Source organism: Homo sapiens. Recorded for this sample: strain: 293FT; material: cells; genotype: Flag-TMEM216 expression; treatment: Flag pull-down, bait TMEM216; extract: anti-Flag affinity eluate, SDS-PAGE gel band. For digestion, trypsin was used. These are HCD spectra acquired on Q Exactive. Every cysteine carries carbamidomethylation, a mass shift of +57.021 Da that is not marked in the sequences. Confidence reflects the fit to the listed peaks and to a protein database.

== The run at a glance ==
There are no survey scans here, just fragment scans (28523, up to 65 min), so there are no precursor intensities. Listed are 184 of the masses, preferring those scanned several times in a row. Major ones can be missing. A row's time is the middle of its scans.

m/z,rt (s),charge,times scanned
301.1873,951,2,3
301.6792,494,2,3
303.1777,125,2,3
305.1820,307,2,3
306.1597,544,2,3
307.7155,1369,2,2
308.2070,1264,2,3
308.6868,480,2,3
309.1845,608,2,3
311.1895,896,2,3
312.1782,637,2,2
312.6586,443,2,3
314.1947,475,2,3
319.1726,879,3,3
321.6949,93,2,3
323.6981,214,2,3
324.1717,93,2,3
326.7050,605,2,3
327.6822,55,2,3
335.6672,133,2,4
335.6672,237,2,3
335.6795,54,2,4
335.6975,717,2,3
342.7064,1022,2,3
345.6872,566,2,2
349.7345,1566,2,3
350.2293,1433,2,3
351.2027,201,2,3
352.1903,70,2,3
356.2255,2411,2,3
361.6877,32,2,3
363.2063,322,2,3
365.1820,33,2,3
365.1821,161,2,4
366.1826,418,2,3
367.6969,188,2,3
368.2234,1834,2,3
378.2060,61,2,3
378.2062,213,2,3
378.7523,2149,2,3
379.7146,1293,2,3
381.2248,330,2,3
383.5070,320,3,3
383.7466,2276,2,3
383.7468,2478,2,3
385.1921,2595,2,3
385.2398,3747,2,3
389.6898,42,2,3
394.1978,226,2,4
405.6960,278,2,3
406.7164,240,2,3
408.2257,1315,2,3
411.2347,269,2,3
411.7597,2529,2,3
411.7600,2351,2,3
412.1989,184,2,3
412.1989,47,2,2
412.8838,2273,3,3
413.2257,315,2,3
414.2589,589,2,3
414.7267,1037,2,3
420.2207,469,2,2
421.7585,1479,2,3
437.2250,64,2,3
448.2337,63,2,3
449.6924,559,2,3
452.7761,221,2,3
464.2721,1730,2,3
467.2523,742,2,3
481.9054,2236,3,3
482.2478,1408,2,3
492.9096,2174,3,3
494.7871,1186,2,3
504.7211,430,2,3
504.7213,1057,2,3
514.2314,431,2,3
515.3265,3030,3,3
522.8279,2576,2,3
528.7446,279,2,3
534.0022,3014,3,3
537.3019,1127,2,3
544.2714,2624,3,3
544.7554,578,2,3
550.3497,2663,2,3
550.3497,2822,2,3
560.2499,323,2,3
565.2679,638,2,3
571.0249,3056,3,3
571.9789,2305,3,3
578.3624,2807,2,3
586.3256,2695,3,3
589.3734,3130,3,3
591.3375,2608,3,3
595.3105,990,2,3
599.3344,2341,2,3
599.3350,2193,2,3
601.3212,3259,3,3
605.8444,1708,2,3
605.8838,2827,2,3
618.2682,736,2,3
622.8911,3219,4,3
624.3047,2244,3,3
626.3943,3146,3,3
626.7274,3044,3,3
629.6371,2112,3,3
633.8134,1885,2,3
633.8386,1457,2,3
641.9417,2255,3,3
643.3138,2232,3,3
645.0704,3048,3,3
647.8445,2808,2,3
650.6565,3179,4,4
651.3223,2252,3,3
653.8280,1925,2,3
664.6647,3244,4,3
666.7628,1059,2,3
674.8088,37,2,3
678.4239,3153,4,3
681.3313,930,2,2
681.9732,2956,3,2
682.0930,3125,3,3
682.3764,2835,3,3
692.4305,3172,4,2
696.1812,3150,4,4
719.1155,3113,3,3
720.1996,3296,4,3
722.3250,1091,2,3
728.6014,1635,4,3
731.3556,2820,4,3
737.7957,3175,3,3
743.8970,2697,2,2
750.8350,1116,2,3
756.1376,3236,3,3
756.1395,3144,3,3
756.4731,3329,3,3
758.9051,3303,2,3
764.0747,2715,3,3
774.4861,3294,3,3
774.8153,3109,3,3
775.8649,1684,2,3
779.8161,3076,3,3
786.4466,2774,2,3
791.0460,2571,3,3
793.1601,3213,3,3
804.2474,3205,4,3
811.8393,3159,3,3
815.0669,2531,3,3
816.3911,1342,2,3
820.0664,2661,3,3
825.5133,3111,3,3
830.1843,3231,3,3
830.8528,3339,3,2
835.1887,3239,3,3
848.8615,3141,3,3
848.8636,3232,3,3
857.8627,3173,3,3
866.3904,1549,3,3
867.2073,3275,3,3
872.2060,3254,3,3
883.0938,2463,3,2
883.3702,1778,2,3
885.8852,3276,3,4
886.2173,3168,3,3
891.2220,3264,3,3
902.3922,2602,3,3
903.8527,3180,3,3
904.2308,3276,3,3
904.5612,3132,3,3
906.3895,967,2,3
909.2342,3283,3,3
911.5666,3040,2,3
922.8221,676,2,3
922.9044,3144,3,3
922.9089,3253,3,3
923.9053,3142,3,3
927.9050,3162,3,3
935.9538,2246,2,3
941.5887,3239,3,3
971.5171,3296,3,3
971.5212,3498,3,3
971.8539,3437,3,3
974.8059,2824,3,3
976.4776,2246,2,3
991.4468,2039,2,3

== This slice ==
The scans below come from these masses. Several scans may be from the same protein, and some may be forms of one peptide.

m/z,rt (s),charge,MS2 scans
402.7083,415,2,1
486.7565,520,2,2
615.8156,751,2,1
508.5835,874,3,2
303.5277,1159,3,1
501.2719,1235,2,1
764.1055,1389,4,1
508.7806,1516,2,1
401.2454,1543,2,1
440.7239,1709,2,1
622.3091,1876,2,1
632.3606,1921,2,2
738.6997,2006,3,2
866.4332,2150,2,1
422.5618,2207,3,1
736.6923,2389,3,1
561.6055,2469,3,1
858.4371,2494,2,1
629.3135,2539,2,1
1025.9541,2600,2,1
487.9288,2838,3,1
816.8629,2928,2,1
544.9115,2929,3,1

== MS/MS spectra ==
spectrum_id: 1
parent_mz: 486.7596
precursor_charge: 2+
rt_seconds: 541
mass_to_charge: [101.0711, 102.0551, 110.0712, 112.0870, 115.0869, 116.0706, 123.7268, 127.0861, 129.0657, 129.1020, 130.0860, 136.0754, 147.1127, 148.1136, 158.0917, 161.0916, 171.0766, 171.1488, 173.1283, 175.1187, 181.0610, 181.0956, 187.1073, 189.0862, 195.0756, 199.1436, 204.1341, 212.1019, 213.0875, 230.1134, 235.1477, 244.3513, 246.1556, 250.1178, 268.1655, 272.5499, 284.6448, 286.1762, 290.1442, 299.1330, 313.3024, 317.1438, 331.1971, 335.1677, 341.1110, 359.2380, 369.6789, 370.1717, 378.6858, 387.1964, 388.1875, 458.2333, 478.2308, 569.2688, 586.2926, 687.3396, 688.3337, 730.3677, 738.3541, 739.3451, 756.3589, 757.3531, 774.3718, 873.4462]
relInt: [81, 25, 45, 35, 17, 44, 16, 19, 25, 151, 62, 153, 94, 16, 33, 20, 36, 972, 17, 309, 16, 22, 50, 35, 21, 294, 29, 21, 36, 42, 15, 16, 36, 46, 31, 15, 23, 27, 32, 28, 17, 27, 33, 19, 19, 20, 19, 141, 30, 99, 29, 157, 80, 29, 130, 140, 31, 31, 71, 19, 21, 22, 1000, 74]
Proposed peptide: VVSTQAPDR
Confidence in the match: 0.99
Source protein: GPI-anchor transamidase component GPAA1 (GPAA1, O43292)
Labelled peaks: {"y1": 175.1187, "y2": 290.1442, "y3": 387.1964, "y4": 458.2333, "y5": 586.2926, "y6": 687.3396, "y7": 774.3718, "y8": 873.4462, "b2": 199.1436, "b3": 286.1762, "y1-NH3": 158.0917, "y3-NH3": 370.1717, "y5-NH3": 569.2688, "y5-H2O^2+": 284.6448, "y6-H2O^2+": 335.1677, "y7-H2O": 756.3589, "y7-NH3": 757.3531, "y7-H2O^2+": 378.6858, "b3-H2O": 268.1655, "a2": 171.1488, "internal-ST-CO": 161.0916, "internal-ST-H2O": 171.0766, "internal-VS": 187.1073, "internal-ST": 189.0862, "internal-TQ-H2O": 212.1019, "internal-PD": 213.0875, "internal-TQ": 230.1134, "internal-STQ-H2O": 299.1330, "internal-STQ": 317.1438, "Imm-Q": 101.0711, "Imm-R-NH3": 112.0870}

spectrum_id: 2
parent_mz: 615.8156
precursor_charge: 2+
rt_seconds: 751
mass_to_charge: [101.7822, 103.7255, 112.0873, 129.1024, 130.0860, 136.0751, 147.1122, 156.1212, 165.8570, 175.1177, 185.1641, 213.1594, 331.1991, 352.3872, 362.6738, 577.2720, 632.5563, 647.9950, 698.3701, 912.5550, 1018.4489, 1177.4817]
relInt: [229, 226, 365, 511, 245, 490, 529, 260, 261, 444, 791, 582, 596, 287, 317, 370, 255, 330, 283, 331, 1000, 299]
Proposed peptide: LVAEQETEPSK
Confidence in the match: 0.35
Source protein: Cell cycle progression protein 1 (CCPG1, Q9ULG6), if the peptide is right
Labelled peaks: {"y1": 147.1122, "y3": 331.1991, "y9": 1018.4489, "b2": 213.1594, "y1-H2O": 129.1024, "y1-NH3": 130.0860, "a2": 185.1641}

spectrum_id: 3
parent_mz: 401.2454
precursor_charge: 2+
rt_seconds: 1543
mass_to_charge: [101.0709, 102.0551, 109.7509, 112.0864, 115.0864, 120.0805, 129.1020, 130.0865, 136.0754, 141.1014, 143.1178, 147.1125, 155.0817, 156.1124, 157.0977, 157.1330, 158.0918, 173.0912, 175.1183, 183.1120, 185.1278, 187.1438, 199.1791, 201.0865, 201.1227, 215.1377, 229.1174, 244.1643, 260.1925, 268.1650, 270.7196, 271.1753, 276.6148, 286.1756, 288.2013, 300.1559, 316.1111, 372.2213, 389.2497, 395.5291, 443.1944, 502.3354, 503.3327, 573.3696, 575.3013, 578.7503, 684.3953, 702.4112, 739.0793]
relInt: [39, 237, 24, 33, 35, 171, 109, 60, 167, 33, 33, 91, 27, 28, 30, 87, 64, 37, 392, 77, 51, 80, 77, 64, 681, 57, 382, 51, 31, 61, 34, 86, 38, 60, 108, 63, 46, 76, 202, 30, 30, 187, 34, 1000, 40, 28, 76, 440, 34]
Proposed peptide: VEALTLR
Confidence in the match: 0.99
Source protein: GPI-anchor transamidase component GPAA1 (GPAA1, O43292)
Labelled peaks: {"y1": 175.1183, "y2": 288.2013, "y3": 389.2497, "y4": 502.3354, "y5": 573.3696, "y6": 702.4112, "b2": 229.1174, "b3": 300.1559, "y1-NH3": 158.0918, "y2-NH3": 271.1753, "y3-NH3": 372.2213, "y6-H2O": 684.3953, "a2": 201.1227, "internal-AL-CO": 157.1330, "internal-EA-CO": 173.0912, "internal-AL": 185.1278, "internal-LT-CO": 187.1438, "internal-EA": 201.0865, "internal-LT": 215.1377, "internal-ALT-H2O": 268.1650, "internal-ALT": 286.1756, "Imm-E": 102.0551, "Imm-R-NH3": 112.0864}

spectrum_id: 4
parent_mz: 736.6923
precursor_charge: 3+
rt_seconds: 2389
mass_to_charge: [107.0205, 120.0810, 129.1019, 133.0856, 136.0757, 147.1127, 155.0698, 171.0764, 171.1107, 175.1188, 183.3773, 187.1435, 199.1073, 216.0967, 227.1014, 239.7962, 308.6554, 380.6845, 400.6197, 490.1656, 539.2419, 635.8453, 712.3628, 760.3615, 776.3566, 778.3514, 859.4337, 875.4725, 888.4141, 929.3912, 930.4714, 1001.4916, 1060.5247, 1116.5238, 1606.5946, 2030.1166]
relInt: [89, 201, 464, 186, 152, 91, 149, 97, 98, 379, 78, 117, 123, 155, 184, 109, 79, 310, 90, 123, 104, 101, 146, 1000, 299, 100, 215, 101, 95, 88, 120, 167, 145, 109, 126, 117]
Proposed peptide: GDTSM(+15.99)LKPTLM(+15.99)AAVPEIMDR
Confidence in the match: 0.90
Source protein: Fatty acid CoA ligase Acsl3 (ACSL3, O95573)
Labelled peaks: {"y1": 175.1188, "y6": 760.3615, "y6^2+": 380.6845, "y7": 859.4337, "y8": 930.4714, "y9": 1001.4916, "b10": 1060.5247, "b5-H2O": 490.1656}

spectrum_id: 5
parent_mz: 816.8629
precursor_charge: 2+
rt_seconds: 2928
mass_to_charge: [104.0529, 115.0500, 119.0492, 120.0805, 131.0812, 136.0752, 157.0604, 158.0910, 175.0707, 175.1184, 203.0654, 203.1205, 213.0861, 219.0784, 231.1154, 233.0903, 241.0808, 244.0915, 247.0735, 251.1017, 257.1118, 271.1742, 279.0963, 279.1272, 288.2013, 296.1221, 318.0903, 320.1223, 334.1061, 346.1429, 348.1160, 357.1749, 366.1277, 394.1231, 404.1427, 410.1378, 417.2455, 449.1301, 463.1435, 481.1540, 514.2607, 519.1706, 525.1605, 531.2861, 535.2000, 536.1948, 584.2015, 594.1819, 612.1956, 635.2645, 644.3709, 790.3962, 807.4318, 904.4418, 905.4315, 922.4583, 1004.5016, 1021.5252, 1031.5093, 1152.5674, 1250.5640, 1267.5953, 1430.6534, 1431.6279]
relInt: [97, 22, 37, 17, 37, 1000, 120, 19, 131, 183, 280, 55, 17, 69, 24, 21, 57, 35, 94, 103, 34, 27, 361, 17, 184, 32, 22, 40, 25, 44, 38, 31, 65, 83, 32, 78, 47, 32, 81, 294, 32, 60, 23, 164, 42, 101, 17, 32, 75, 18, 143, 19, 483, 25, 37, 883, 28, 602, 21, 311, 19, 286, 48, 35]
Proposed peptide: SDYDMVDYLNELR
Confidence in the match: 0.99
Source protein: Importin subunit beta-1 (KPNB1, Q14974)
Labelled peaks: {"y1": 175.1184, "y2": 288.2013, "y3": 417.2455, "y4": 531.2861, "y5": 644.3709, "y6": 807.4318, "y7": 922.4583, "y8": 1021.5252, "y9": 1152.5674, "y10": 1267.5953, "y11": 1430.6534, "b2": 203.0654, "b3": 366.1277, "b4": 481.1540, "b5": 612.1956, "y1-NH3": 158.0910, "y2-NH3": 271.1742, "y4-NH3": 514.2607, "y7-H2O": 904.4418, "y7-NH3": 905.4315, "y8-NH3": 1004.5016, "y10-NH3": 1250.5640, "b3-H2O": 348.1160, "b4-H2O": 463.1435, "b5-H2O": 594.1819, "a2": 175.0707, "a5": 584.2015, "internal-MV-CO": 203.1205, "internal-DM-CO": 219.0784, "internal-MV": 231.1154, "internal-NE": 244.0915, "internal-DM": 247.0735, "internal-DY-CO": 251.1017, "internal-DY": 279.0963, "internal-DMV": 346.1429, "internal-LNE": 357.1749, "internal-DYD": 394.1231, "internal-YDM": 410.1378, "internal-DYDM": 525.1605, "Imm-M": 104.0529, "Imm-Y": 136.0752}

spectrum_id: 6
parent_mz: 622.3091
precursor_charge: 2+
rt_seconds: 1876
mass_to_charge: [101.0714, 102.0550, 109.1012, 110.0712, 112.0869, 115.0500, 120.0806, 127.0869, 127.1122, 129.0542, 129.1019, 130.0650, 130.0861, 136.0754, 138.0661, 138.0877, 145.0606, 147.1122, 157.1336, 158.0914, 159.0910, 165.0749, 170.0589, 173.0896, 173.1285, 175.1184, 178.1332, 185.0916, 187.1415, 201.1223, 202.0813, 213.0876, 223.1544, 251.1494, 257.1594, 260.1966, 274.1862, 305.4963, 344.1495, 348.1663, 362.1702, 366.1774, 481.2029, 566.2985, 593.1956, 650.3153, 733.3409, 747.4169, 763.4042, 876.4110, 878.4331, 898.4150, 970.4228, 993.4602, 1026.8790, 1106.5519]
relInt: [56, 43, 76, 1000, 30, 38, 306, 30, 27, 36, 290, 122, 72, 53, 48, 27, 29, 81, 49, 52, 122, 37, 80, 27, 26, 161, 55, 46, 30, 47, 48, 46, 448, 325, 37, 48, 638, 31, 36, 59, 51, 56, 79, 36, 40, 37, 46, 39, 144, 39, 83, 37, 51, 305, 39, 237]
Proposed peptide: HLDDINFDVR
Confidence in the match: 0.99
Source protein: Small subunit processome component 20 homolog (UTP20, O75691)
Labelled peaks: {"y1": 175.1184, "y2": 274.1862, "y6": 763.4042, "y7": 878.4331, "y8": 993.4602, "y9": 1106.5519, "b2": 251.1494, "b3": 366.1774, "b4": 481.2029, "b8": 970.4228, "y1-NH3": 158.0914, "y2-NH3": 257.1594, "b3-H2O": 348.1663, "a2": 223.1544, "internal-FDV": 362.1702, "Imm-H": 110.0712, "Imm-R-NH3": 112.0869, "Imm-F": 120.0806}

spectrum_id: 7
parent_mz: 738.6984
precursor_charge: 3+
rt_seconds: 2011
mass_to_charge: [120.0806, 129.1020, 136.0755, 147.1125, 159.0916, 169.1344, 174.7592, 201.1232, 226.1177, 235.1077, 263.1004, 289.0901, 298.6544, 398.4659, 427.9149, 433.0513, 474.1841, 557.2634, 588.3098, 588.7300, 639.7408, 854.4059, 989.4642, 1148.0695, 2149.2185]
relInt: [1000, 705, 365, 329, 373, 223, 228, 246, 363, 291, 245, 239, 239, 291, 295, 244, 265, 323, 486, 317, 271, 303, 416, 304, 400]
Proposed peptide: no confident match

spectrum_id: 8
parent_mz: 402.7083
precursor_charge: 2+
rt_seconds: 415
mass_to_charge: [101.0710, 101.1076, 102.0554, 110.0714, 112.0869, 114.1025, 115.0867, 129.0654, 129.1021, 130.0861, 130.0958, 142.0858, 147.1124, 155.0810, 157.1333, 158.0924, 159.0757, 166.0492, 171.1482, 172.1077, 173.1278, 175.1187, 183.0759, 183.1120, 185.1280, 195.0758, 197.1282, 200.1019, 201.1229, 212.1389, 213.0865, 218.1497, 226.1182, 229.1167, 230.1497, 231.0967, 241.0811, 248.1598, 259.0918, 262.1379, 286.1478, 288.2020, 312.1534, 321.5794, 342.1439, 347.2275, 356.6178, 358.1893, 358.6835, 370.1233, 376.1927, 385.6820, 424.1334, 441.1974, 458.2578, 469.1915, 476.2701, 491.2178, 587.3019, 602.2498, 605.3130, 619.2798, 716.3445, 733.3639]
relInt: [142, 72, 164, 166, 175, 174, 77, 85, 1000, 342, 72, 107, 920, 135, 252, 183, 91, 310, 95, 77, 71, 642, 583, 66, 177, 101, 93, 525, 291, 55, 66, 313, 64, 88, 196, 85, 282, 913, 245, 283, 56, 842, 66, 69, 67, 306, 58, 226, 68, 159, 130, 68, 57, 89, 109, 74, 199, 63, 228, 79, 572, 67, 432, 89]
Proposed peptide: AQEEVTK
Confidence in the match: 0.99
Source protein: Structural maintenance of chromosomes protein 2 (SMC2, O95347)
Labelled peaks: {"y1": 147.1124, "y2": 248.1598, "y3": 347.2275, "y4": 476.2701, "y5": 605.3130, "y6": 733.3639, "b2": 200.1019, "y1-H2O": 129.1021, "y1-NH3": 130.0861, "y2-H2O": 230.1497, "y4-H2O": 458.2578, "y5-H2O": 587.3019, "y6-NH3": 716.3445, "b2-NH3": 183.0759, "a2": 172.1077, "internal-VT-CO": 173.1278, "internal-VT-H2O": 183.1120, "internal-VT": 201.1229, "internal-EV": 229.1167, "internal-EE-CO": 231.0967, "internal-EE-H2O": 241.0811, "internal-EE": 259.0918, "Imm-Q": 101.0710, "Imm-K": 101.1076, "Imm-E": 102.0554}

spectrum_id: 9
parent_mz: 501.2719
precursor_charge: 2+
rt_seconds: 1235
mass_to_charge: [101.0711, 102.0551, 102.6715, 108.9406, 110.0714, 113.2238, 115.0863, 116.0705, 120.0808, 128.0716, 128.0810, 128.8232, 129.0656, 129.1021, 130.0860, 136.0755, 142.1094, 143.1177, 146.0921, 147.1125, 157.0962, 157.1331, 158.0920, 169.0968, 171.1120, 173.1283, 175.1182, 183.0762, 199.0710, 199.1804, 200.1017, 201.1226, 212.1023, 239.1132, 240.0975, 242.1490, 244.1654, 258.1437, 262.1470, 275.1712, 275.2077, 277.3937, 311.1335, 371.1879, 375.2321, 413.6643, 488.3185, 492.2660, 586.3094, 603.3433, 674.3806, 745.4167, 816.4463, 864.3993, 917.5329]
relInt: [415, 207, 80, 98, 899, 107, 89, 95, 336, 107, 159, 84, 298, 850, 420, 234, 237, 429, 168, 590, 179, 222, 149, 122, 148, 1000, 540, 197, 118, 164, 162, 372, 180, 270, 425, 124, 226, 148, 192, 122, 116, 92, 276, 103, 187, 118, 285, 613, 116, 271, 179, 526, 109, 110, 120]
Proposed peptide: QQAADLISR
Confidence in the match: 0.99
Source protein: Splicing factor 3B subunit 1 (SF3B1, O75533)
Labelled peaks: {"y1": 175.1182, "y2": 262.1470, "y3": 375.2321, "y4": 488.3185, "y5": 603.3433, "y6": 674.3806, "y7": 745.4167, "y1-NH3": 158.0920, "b2-H2O": 239.1132, "b2-NH3": 240.0975, "b3-NH3": 311.1335, "a1": 101.0711, "parent-H2O^2+": 492.2660, "internal-AADL": 371.1879}

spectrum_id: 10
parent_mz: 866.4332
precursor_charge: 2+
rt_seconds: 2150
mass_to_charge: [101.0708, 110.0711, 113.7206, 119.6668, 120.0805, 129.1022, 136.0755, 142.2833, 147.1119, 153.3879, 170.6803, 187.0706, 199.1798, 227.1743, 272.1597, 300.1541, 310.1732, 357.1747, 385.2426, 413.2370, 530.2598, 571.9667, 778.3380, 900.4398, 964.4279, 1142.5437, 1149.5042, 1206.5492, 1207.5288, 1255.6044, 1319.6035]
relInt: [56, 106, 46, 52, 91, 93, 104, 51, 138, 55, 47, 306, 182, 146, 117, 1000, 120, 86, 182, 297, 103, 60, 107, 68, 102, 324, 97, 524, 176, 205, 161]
Proposed peptide: GEILIGGQSVTM(+15.99)GYYK
Confidence in the match: 0.99
Source protein: Fatty acid CoA ligase Acsl3 (ACSL3, O95573)
Labelled peaks: {"y1": 147.1119, "y2": 310.1732, "y4": 530.2598, "y6": 778.3380, "y8": 964.4279, "y10": 1149.5042, "y11": 1206.5492, "y12": 1319.6035, "b2": 187.0706, "b3": 300.1541, "b4": 413.2370, "y1-H2O": 129.1022, "y8-CH4SO": 900.4398, "y11-CH4SO": 1142.5437, "a3": 272.1597, "a4": 385.2426, "internal-IL-CO": 199.1798, "internal-IL": 227.1743, "Imm-Q": 101.0708, "Imm-Y": 136.0755}

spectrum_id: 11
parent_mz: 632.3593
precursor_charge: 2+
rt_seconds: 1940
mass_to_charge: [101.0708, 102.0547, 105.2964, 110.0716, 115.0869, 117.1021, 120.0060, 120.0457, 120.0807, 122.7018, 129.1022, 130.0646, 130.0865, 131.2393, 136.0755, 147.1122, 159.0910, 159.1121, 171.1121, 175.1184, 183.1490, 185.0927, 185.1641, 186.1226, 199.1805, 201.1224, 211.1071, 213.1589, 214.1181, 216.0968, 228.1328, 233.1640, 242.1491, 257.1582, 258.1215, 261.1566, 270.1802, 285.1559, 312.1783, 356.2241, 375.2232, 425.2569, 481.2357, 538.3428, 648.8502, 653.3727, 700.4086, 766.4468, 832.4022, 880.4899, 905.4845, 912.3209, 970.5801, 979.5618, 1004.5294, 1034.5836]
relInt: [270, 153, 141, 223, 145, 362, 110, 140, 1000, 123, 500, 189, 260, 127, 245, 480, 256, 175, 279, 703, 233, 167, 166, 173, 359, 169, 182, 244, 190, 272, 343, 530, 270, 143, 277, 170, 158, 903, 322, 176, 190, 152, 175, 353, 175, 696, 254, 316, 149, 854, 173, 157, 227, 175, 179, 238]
Proposed peptide: LGNVNIDIIHR
Confidence in the match: 0.99
Source protein: Small subunit processome component 20 homolog (UTP20, O75691)
Labelled peaks: {"y1": 175.1184, "y2": 312.1783, "y3": 425.2569, "y4": 538.3428, "y5": 653.3727, "y6": 766.4468, "y7": 880.4899, "y8": 979.5618, "b2": 171.1121, "b3": 285.1559, "y6-NH3^2+": 375.2232, "b5-NH3": 481.2357, "a3": 257.1582, "Imm-H": 110.0716}

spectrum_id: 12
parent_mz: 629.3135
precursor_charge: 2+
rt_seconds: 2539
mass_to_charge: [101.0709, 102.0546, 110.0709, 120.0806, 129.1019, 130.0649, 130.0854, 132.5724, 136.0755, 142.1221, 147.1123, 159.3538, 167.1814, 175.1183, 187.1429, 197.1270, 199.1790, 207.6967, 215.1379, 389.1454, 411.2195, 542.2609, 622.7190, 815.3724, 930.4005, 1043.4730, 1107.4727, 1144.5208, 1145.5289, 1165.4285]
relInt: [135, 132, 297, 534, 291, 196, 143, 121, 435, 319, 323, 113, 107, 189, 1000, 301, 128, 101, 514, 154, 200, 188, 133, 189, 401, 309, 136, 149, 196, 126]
Proposed peptide: ITLDCIMTYK
Confidence in the match: 0.99
Source protein: Small subunit processome component 20 homolog (UTP20, O75691)
Labelled peaks: {"y1": 147.1123, "y3": 411.2195, "y4": 542.2609, "y6": 815.3724, "y7": 930.4005, "y8": 1043.4730, "y9": 1144.5208, "b2": 215.1379, "y1-H2O": 129.1019, "y1-NH3": 130.0854, "b2-H2O": 197.1270, "a2": 187.1429, "internal-LDC": 389.1454, "Imm-Y": 136.0755, "y9 isotope": 1145.5289}

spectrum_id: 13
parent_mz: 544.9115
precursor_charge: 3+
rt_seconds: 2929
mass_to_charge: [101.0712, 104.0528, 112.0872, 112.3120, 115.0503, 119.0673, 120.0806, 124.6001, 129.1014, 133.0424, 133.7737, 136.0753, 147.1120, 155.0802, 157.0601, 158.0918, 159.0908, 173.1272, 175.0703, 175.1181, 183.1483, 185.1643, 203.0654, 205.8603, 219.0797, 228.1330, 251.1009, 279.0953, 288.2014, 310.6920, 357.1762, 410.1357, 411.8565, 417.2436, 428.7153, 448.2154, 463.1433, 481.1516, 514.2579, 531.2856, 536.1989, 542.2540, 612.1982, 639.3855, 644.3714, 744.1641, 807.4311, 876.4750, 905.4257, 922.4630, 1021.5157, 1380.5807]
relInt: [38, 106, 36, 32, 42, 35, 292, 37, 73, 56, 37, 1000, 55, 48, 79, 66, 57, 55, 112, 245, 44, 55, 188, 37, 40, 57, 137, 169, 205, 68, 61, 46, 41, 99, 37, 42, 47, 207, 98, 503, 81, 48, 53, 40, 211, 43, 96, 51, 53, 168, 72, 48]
Same neutral mass as scan 5, at another charge and at about the same time. Shared peaks include scan 5's b5, y1, y2, y3, y4, y5, y6 and y7.
Proposed peptide: SDYDMVDYLNELR
Confidence in the match: 0.99
Source protein: Importin subunit beta-1 (KPNB1, Q14974)
Labelled peaks: {"y1": 175.1181, "y2": 288.2014, "y3": 417.2436, "y4": 531.2856, "y5": 644.3714, "y6": 807.4311, "y7": 922.4630, "b2": 203.0654, "b4": 481.1516, "b5": 612.1982, "y1-NH3": 158.0918, "y4-NH3": 514.2579, "y7-NH3": 905.4257, "b4-H2O": 463.1433, "a2": 175.0703, "internal-LN": 228.1330, "internal-DY-CO": 251.1009, "internal-DY": 279.0953, "internal-LNE": 357.1762, "internal-YDM": 410.1357, "Imm-M": 104.0528, "Imm-R-NH3": 112.0872, "Imm-Y": 136.0753}

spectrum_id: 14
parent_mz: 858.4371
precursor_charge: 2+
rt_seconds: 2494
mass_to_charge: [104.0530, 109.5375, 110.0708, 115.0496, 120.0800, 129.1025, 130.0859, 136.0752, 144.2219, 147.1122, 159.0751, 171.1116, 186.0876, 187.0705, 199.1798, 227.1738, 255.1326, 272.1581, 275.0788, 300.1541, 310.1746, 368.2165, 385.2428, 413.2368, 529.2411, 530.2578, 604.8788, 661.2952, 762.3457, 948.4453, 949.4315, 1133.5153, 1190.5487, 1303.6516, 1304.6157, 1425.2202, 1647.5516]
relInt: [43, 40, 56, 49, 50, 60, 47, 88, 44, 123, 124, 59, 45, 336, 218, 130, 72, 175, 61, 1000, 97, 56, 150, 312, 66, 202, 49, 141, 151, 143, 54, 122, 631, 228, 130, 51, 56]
Relative to scan 10, the neutral mass is about 15.99 Da lighter. Shared peaks include scan 10's b2, b3, b4, y1, y2 and y4. Shifted by that mass: scan 10's y6 to 762.3457, y8 to 948.4453, y10 to 1133.5153, y11 to 1190.5487.
Proposed peptide: GEILIGGQSVTMGYYK
Confidence in the match: 0.99
Source protein: Fatty acid CoA ligase Acsl3 (ACSL3, O95573)
Labelled peaks: {"y1": 147.1122, "y2": 310.1746, "y4": 530.2578, "y5": 661.2952, "y6": 762.3457, "y8": 948.4453, "y10": 1133.5153, "y11": 1190.5487, "b2": 187.0705, "b3": 300.1541, "b4": 413.2368, "y1-H2O": 129.1025, "y1-NH3": 130.0859, "a2": 159.0751, "a3": 272.1581, "a4": 385.2428, "internal-GG": 115.0496, "internal-IG": 171.1116, "internal-GQ": 186.0876, "internal-IL-CO": 199.1798, "internal-IL": 227.1738, "Imm-M": 104.0530, "Imm-Y": 136.0752}

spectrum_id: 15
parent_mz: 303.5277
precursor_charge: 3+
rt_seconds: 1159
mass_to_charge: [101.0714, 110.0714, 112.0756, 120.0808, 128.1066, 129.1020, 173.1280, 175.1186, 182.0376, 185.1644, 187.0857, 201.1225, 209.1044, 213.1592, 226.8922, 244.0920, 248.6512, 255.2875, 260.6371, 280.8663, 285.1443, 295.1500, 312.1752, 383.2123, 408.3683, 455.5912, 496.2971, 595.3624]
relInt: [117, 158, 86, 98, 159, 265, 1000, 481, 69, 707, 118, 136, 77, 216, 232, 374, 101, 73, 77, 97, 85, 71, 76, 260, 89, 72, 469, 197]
Proposed peptide: TVLVIAHR
Confidence in the match: 0.99
Source protein: Antigen peptide transporter 2 (TAP2, Q03519) (or a close relative)
Labelled peaks: {"y1": 175.1186, "y2": 312.1752, "y3": 383.2123, "y4": 496.2971, "y4^2+": 248.6512, "y5": 595.3624, "b2": 201.1225, "y2-NH3": 295.1500, "a2": 173.1280, "internal-VL-CO": 185.1644, "internal-VL": 213.1592, "Imm-H": 110.0714}

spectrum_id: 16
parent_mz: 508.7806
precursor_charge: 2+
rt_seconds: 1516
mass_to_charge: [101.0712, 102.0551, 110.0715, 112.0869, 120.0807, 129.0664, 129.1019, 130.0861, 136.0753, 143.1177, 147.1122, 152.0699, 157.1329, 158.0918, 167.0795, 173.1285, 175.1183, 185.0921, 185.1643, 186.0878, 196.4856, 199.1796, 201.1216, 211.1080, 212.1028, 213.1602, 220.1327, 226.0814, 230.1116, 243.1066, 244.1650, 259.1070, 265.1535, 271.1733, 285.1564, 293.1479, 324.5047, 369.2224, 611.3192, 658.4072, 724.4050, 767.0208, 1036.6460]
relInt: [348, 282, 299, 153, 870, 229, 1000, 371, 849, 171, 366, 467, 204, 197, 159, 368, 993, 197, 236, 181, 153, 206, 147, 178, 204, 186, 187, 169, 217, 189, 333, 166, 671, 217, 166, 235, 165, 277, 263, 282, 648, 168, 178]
Proposed peptide: unknown

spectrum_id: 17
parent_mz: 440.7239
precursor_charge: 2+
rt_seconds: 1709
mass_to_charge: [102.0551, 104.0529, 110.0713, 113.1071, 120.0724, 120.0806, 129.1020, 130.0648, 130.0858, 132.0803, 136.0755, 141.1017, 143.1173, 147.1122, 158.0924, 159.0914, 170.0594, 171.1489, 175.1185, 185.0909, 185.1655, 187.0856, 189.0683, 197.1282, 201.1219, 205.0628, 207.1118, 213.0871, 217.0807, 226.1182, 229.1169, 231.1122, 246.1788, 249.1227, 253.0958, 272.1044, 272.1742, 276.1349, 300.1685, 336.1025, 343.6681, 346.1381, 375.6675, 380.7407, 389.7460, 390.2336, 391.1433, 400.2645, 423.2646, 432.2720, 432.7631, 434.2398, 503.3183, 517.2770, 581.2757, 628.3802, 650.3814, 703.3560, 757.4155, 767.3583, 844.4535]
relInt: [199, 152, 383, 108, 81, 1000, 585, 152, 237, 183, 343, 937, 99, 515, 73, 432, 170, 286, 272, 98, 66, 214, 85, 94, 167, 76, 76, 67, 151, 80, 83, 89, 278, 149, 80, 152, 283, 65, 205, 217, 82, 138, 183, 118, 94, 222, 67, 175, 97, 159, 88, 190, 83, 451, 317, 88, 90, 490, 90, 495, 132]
Proposed peptide: IWM(+15.99)GMVK
Confidence in the match: 0.95
Source protein: Carnitine O-palmitoyltransferase 1, liver isoform (CPT1A, P50416)
Labelled peaks: {"y1": 147.1122, "y2": 246.1788, "y4": 434.2398, "y5": 581.2757, "y6": 767.3583, "b2": 300.1685, "y1-H2O": 129.1020, "y1-NH3": 130.0858, "y5-CH4SO": 517.2770, "y6-CH4SO": 703.3560, "y6-NH3^2+": 375.6675, "a2": 272.1742, "internal-M(+15.99)GM": 336.1025, "internal-WM(+15.99)G": 391.1433, "Imm-M": 104.0529, "Imm-W": 159.0914}

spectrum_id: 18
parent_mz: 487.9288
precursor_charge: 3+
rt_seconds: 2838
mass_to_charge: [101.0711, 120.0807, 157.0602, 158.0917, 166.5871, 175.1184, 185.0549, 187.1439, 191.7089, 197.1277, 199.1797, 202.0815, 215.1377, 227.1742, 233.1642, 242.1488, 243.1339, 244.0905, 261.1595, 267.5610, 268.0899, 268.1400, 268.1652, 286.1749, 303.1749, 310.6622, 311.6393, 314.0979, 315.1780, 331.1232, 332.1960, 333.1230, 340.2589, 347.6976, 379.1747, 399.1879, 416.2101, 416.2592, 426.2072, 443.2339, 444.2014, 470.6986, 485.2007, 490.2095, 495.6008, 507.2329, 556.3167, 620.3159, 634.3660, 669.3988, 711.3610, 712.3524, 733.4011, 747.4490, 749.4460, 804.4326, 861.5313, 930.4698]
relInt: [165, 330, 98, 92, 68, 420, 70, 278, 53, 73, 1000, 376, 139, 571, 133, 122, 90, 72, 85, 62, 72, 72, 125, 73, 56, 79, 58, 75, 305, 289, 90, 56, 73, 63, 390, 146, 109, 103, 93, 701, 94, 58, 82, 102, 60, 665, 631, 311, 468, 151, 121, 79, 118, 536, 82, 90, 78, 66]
Proposed peptide: SNEILTAIIQGM(+15.99)R
Confidence in the match: 0.99
Source protein: Importin subunit beta-1 (KPNB1, Q14974)
Labelled peaks: {"y1": 175.1184, "y3": 379.1747, "y4": 507.2329, "y5": 620.3159, "y5^2+": 310.6622, "y6": 733.4011, "y7": 804.4326, "b2": 202.0815, "b3": 331.1232, "y1-NH3": 158.0917, "y3-CH4SO": 315.1780, "y4-CH4SO": 443.2339, "y4-NH3": 490.2095, "y5-CH4SO": 556.3167, "y6-CH4SO": 669.3988, "b2-NH3": 185.0549, "b3-NH3": 314.0979, "b7-H2O": 711.3610, "b7-NH3": 712.3524, "internal-LTA-H2O": 268.1652, "internal-LTA": 286.1749, "internal-QGM(+15.99)": 333.1230, "Imm-Q": 101.0711}

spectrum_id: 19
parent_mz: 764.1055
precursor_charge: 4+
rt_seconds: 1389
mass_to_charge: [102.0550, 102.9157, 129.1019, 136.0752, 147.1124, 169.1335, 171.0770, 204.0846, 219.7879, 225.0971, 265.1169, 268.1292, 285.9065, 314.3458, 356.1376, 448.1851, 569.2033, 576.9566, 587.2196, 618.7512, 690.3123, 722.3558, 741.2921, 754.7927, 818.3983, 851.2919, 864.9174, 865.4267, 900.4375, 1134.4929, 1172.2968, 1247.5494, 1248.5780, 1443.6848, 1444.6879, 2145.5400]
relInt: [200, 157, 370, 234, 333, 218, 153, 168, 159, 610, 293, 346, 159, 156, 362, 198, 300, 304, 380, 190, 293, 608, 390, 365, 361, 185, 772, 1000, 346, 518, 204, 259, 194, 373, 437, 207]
Proposed peptide: SHMSGSPGPGGSNTAPSTPVIGGSDKPGMEEK
Confidence in the match: 0.90
Source protein: Extended synaptotagmin-2 (ESYT2, A0FGR8)
Labelled peaks: {"y1": 147.1124, "y6": 690.3123, "y7": 818.3983, "y11": 1134.4929, "y14": 1443.6848, "y14^2+": 722.3558, "y17^2+": 864.9174, "y17^3+": 576.9566, "y18^2+": 900.4375, "b2": 225.0971, "b3": 356.1376, "b6": 587.2196, "b8": 741.2921, "b10^2+": 448.1851, "y1-H2O": 129.1019, "b6-H2O": 569.2033, "b14-H2O^2+": 618.7512, "Imm-E": 102.0550, "y17^2+ isotope": 865.4267, "y14 isotope": 1444.6879}

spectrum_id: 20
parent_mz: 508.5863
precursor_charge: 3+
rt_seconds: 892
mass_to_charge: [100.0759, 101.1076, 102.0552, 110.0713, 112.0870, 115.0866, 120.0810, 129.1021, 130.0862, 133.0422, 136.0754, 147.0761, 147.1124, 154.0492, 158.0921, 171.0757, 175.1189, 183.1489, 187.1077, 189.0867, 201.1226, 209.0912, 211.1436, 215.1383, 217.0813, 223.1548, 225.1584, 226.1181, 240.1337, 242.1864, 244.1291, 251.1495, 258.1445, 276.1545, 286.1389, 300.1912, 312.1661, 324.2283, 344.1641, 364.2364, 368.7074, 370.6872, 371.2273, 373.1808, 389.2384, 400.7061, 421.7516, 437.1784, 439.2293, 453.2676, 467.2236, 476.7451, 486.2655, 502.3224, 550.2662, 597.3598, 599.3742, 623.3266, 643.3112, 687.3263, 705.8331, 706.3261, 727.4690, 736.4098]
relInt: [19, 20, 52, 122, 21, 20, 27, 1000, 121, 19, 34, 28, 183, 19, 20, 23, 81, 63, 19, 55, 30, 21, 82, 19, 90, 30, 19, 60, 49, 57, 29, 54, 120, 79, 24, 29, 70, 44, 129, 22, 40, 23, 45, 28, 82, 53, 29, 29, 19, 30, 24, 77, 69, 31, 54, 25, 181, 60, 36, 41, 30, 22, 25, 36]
Proposed peptide: KKIIETENMM(+15.99)DR
Confidence in the match: 0.35
Other candidates: TSFTQEQIEALEK, probability 0.10; KKIIETENM(+15.99)MDR, probability 0.10
Source protein: Armadillo repeat-containing protein 8 (ARMC8, Q8IUR7), if the peptide is right
Labelled peaks (first sequence): {"y1": 175.1189, "y3": 437.1784, "b2^2+": 129.1021, "b4^2+": 242.1864, "b7^2+": 421.7516, "y1-NH3": 158.0921, "y3-CH4SO": 373.1808, "a1": 101.1076, "Imm-E": 102.0552, "Imm-R-NH3": 112.0870}

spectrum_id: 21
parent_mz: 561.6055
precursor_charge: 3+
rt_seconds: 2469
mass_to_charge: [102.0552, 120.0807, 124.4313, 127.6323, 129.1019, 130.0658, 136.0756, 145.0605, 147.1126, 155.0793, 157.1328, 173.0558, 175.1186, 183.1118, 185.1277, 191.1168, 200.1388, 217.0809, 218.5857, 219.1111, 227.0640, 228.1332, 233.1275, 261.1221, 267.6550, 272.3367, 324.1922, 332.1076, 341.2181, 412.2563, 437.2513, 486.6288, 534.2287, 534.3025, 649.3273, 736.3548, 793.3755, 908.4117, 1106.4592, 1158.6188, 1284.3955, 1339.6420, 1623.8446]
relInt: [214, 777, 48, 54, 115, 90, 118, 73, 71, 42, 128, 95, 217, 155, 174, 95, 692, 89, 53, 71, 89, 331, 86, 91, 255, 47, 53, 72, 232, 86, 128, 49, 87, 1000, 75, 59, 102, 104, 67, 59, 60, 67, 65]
Proposed peptide: NLIAFSEDGSDPYVR
Confidence in the match: 0.99
Source protein: Extended synaptotagmin-2 (ESYT2, A0FGR8)
Labelled peaks: {"y1": 175.1186, "y3": 437.2513, "y4": 534.3025, "y4^2+": 267.6550, "y5": 649.3273, "y6": 736.3548, "y7": 793.3755, "y8": 908.4117, "b2": 228.1332, "b3": 341.2181, "b4": 412.2563, "y10-H2O": 1106.4592, "b3-NH3": 324.1922, "a2": 200.1388, "internal-GS": 145.0605, "internal-IA-CO": 157.1328, "internal-DG": 173.0558, "internal-IA": 185.1277, "internal-AF-CO": 191.1168, "internal-SE": 217.0809, "internal-AF": 219.1111, "internal-PY-CO": 233.1275, "internal-PY": 261.1221, "internal-SED": 332.1076, "Imm-E": 102.0552, "Imm-F": 120.0807, "Imm-Y": 136.0756}

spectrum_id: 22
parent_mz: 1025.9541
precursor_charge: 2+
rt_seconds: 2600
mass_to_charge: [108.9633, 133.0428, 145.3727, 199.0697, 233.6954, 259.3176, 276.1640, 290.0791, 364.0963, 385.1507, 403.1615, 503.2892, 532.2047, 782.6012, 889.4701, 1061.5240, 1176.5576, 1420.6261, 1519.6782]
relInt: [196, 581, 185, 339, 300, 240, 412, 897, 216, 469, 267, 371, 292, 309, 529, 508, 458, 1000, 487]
Proposed peptide: ELCEVDEDGDSWLQVTR
Confidence in the match: 0.90
Source protein: Nucleoporin NUP188 (NUP188, Q5SRE5)
Labelled peaks: {"y2": 276.1640, "y4": 503.2892, "y7": 889.4701, "y9": 1061.5240, "y10": 1176.5576, "y12": 1420.6261, "y13": 1519.6782, "b3": 403.1615, "b4": 532.2047, "b3-H2O": 385.1507, "internal-CE": 290.0791, "Imm-C(cam)": 133.0428}

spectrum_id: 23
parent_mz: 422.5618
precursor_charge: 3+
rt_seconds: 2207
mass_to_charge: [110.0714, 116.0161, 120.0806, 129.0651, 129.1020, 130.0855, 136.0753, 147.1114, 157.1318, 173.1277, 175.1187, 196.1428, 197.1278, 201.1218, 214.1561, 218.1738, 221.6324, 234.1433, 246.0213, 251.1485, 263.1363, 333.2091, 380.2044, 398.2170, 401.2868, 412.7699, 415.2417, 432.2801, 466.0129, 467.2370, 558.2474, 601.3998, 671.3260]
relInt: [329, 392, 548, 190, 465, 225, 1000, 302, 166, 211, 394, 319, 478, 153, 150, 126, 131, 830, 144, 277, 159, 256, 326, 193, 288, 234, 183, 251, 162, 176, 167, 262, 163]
Proposed peptide: HLFCLYVVSK
Confidence in the match: 0.99
Source protein: Carnitine O-palmitoyltransferase 1, liver isoform (CPT1A, P50416)
Labelled peaks: {"y1": 147.1114, "y2": 234.1433, "y3": 333.2091, "y4": 432.2801, "b2": 251.1485, "b3": 398.2170, "b4": 558.2474, "b5": 671.3260, "b7^2+": 467.2370, "y1-H2O": 129.1020, "y1-NH3": 130.0855, "b3-H2O": 380.2044, "internal-YV": 263.1363, "Imm-H": 110.0714, "Imm-F": 120.0806, "Imm-Y": 136.0753}

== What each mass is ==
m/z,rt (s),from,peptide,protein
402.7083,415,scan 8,AQEEVTK,SMC2
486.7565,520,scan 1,VVSTQAPDR,GPAA1
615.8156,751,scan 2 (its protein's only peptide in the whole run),LVAEQETEPSK (only a guess),"CCPG1, if the peptide is right (rests on one peptide)"
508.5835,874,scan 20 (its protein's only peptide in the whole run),KKIIETENMM(+15.99)DR (only a guess),"ARMC8, if the peptide is right (rests on one peptide)"
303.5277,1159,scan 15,TVLVIAHR,TAP2 (or a close relative)
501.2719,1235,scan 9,QQAADLISR,SF3B1
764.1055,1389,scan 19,SHMSGSPGPGGSNTAPSTPVIGGSDKPGMEEK,ESYT2
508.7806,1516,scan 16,not assigned,-
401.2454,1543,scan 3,VEALTLR,GPAA1
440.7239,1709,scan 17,IWM(+15.99)GMVK,CPT1A
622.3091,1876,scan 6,HLDDINFDVR,UTP20
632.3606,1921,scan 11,LGNVNIDIIHR,UTP20
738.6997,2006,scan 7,not assigned,-
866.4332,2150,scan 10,GEILIGGQSVTM(+15.99)GYYK,ACSL3
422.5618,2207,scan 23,HLFCLYVVSK,CPT1A
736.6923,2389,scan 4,GDTSM(+15.99)LKPTLM(+15.99)AAVPEIMDR,ACSL3
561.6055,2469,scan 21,NLIAFSEDGSDPYVR,ESYT2
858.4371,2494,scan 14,GEILIGGQSVTMGYYK,ACSL3
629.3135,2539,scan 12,ITLDCIMTYK,UTP20
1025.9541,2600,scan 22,ELCEVDEDGDSWLQVTR,NUP188
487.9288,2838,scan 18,SNEILTAIIQGM(+15.99)R,KPNB1
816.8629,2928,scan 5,SDYDMVDYLNELR,KPNB1
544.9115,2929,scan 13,SDYDMVDYLNELR,KPNB1

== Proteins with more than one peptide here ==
- Scans 1 and 3: 2 peptides of GPI-anchor transamidase component GPAA1 (GPAA1, O43292). These scans cover residues 314-320 and 485-493 of its 621 residues.
- Scans 4, 10 and 14: 2 peptides of Fatty acid CoA ligase Acsl3 (ACSL3, O95573). These scans cover residues 370-389 and 526-541 of its 720 residues.
- Scans 5, 13 and 18: 2 peptides of Importin subunit beta-1 (KPNB1, Q14974). These scans cover residues 170-182 and 750-762 of its 876 residues.
- Scans 6, 11 and 12: 3 peptides of Small subunit processome component 20 homolog (UTP20, O75691). These scans cover residues 23-33, 955-964 and 1440-1449 of its 2785 residues.
- Scans 17 and 23: 2 peptides of Carnitine O-palmitoyltransferase 1, liver isoform (CPT1A, P50416). These scans cover residues 149-155 and 656-665 of its 773 residues.
- Scans 19 and 21: 2 peptides of Extended synaptotagmin-2 (ESYT2, A0FGR8). These scans cover residues 688-719 and 812-826 of its 921 residues.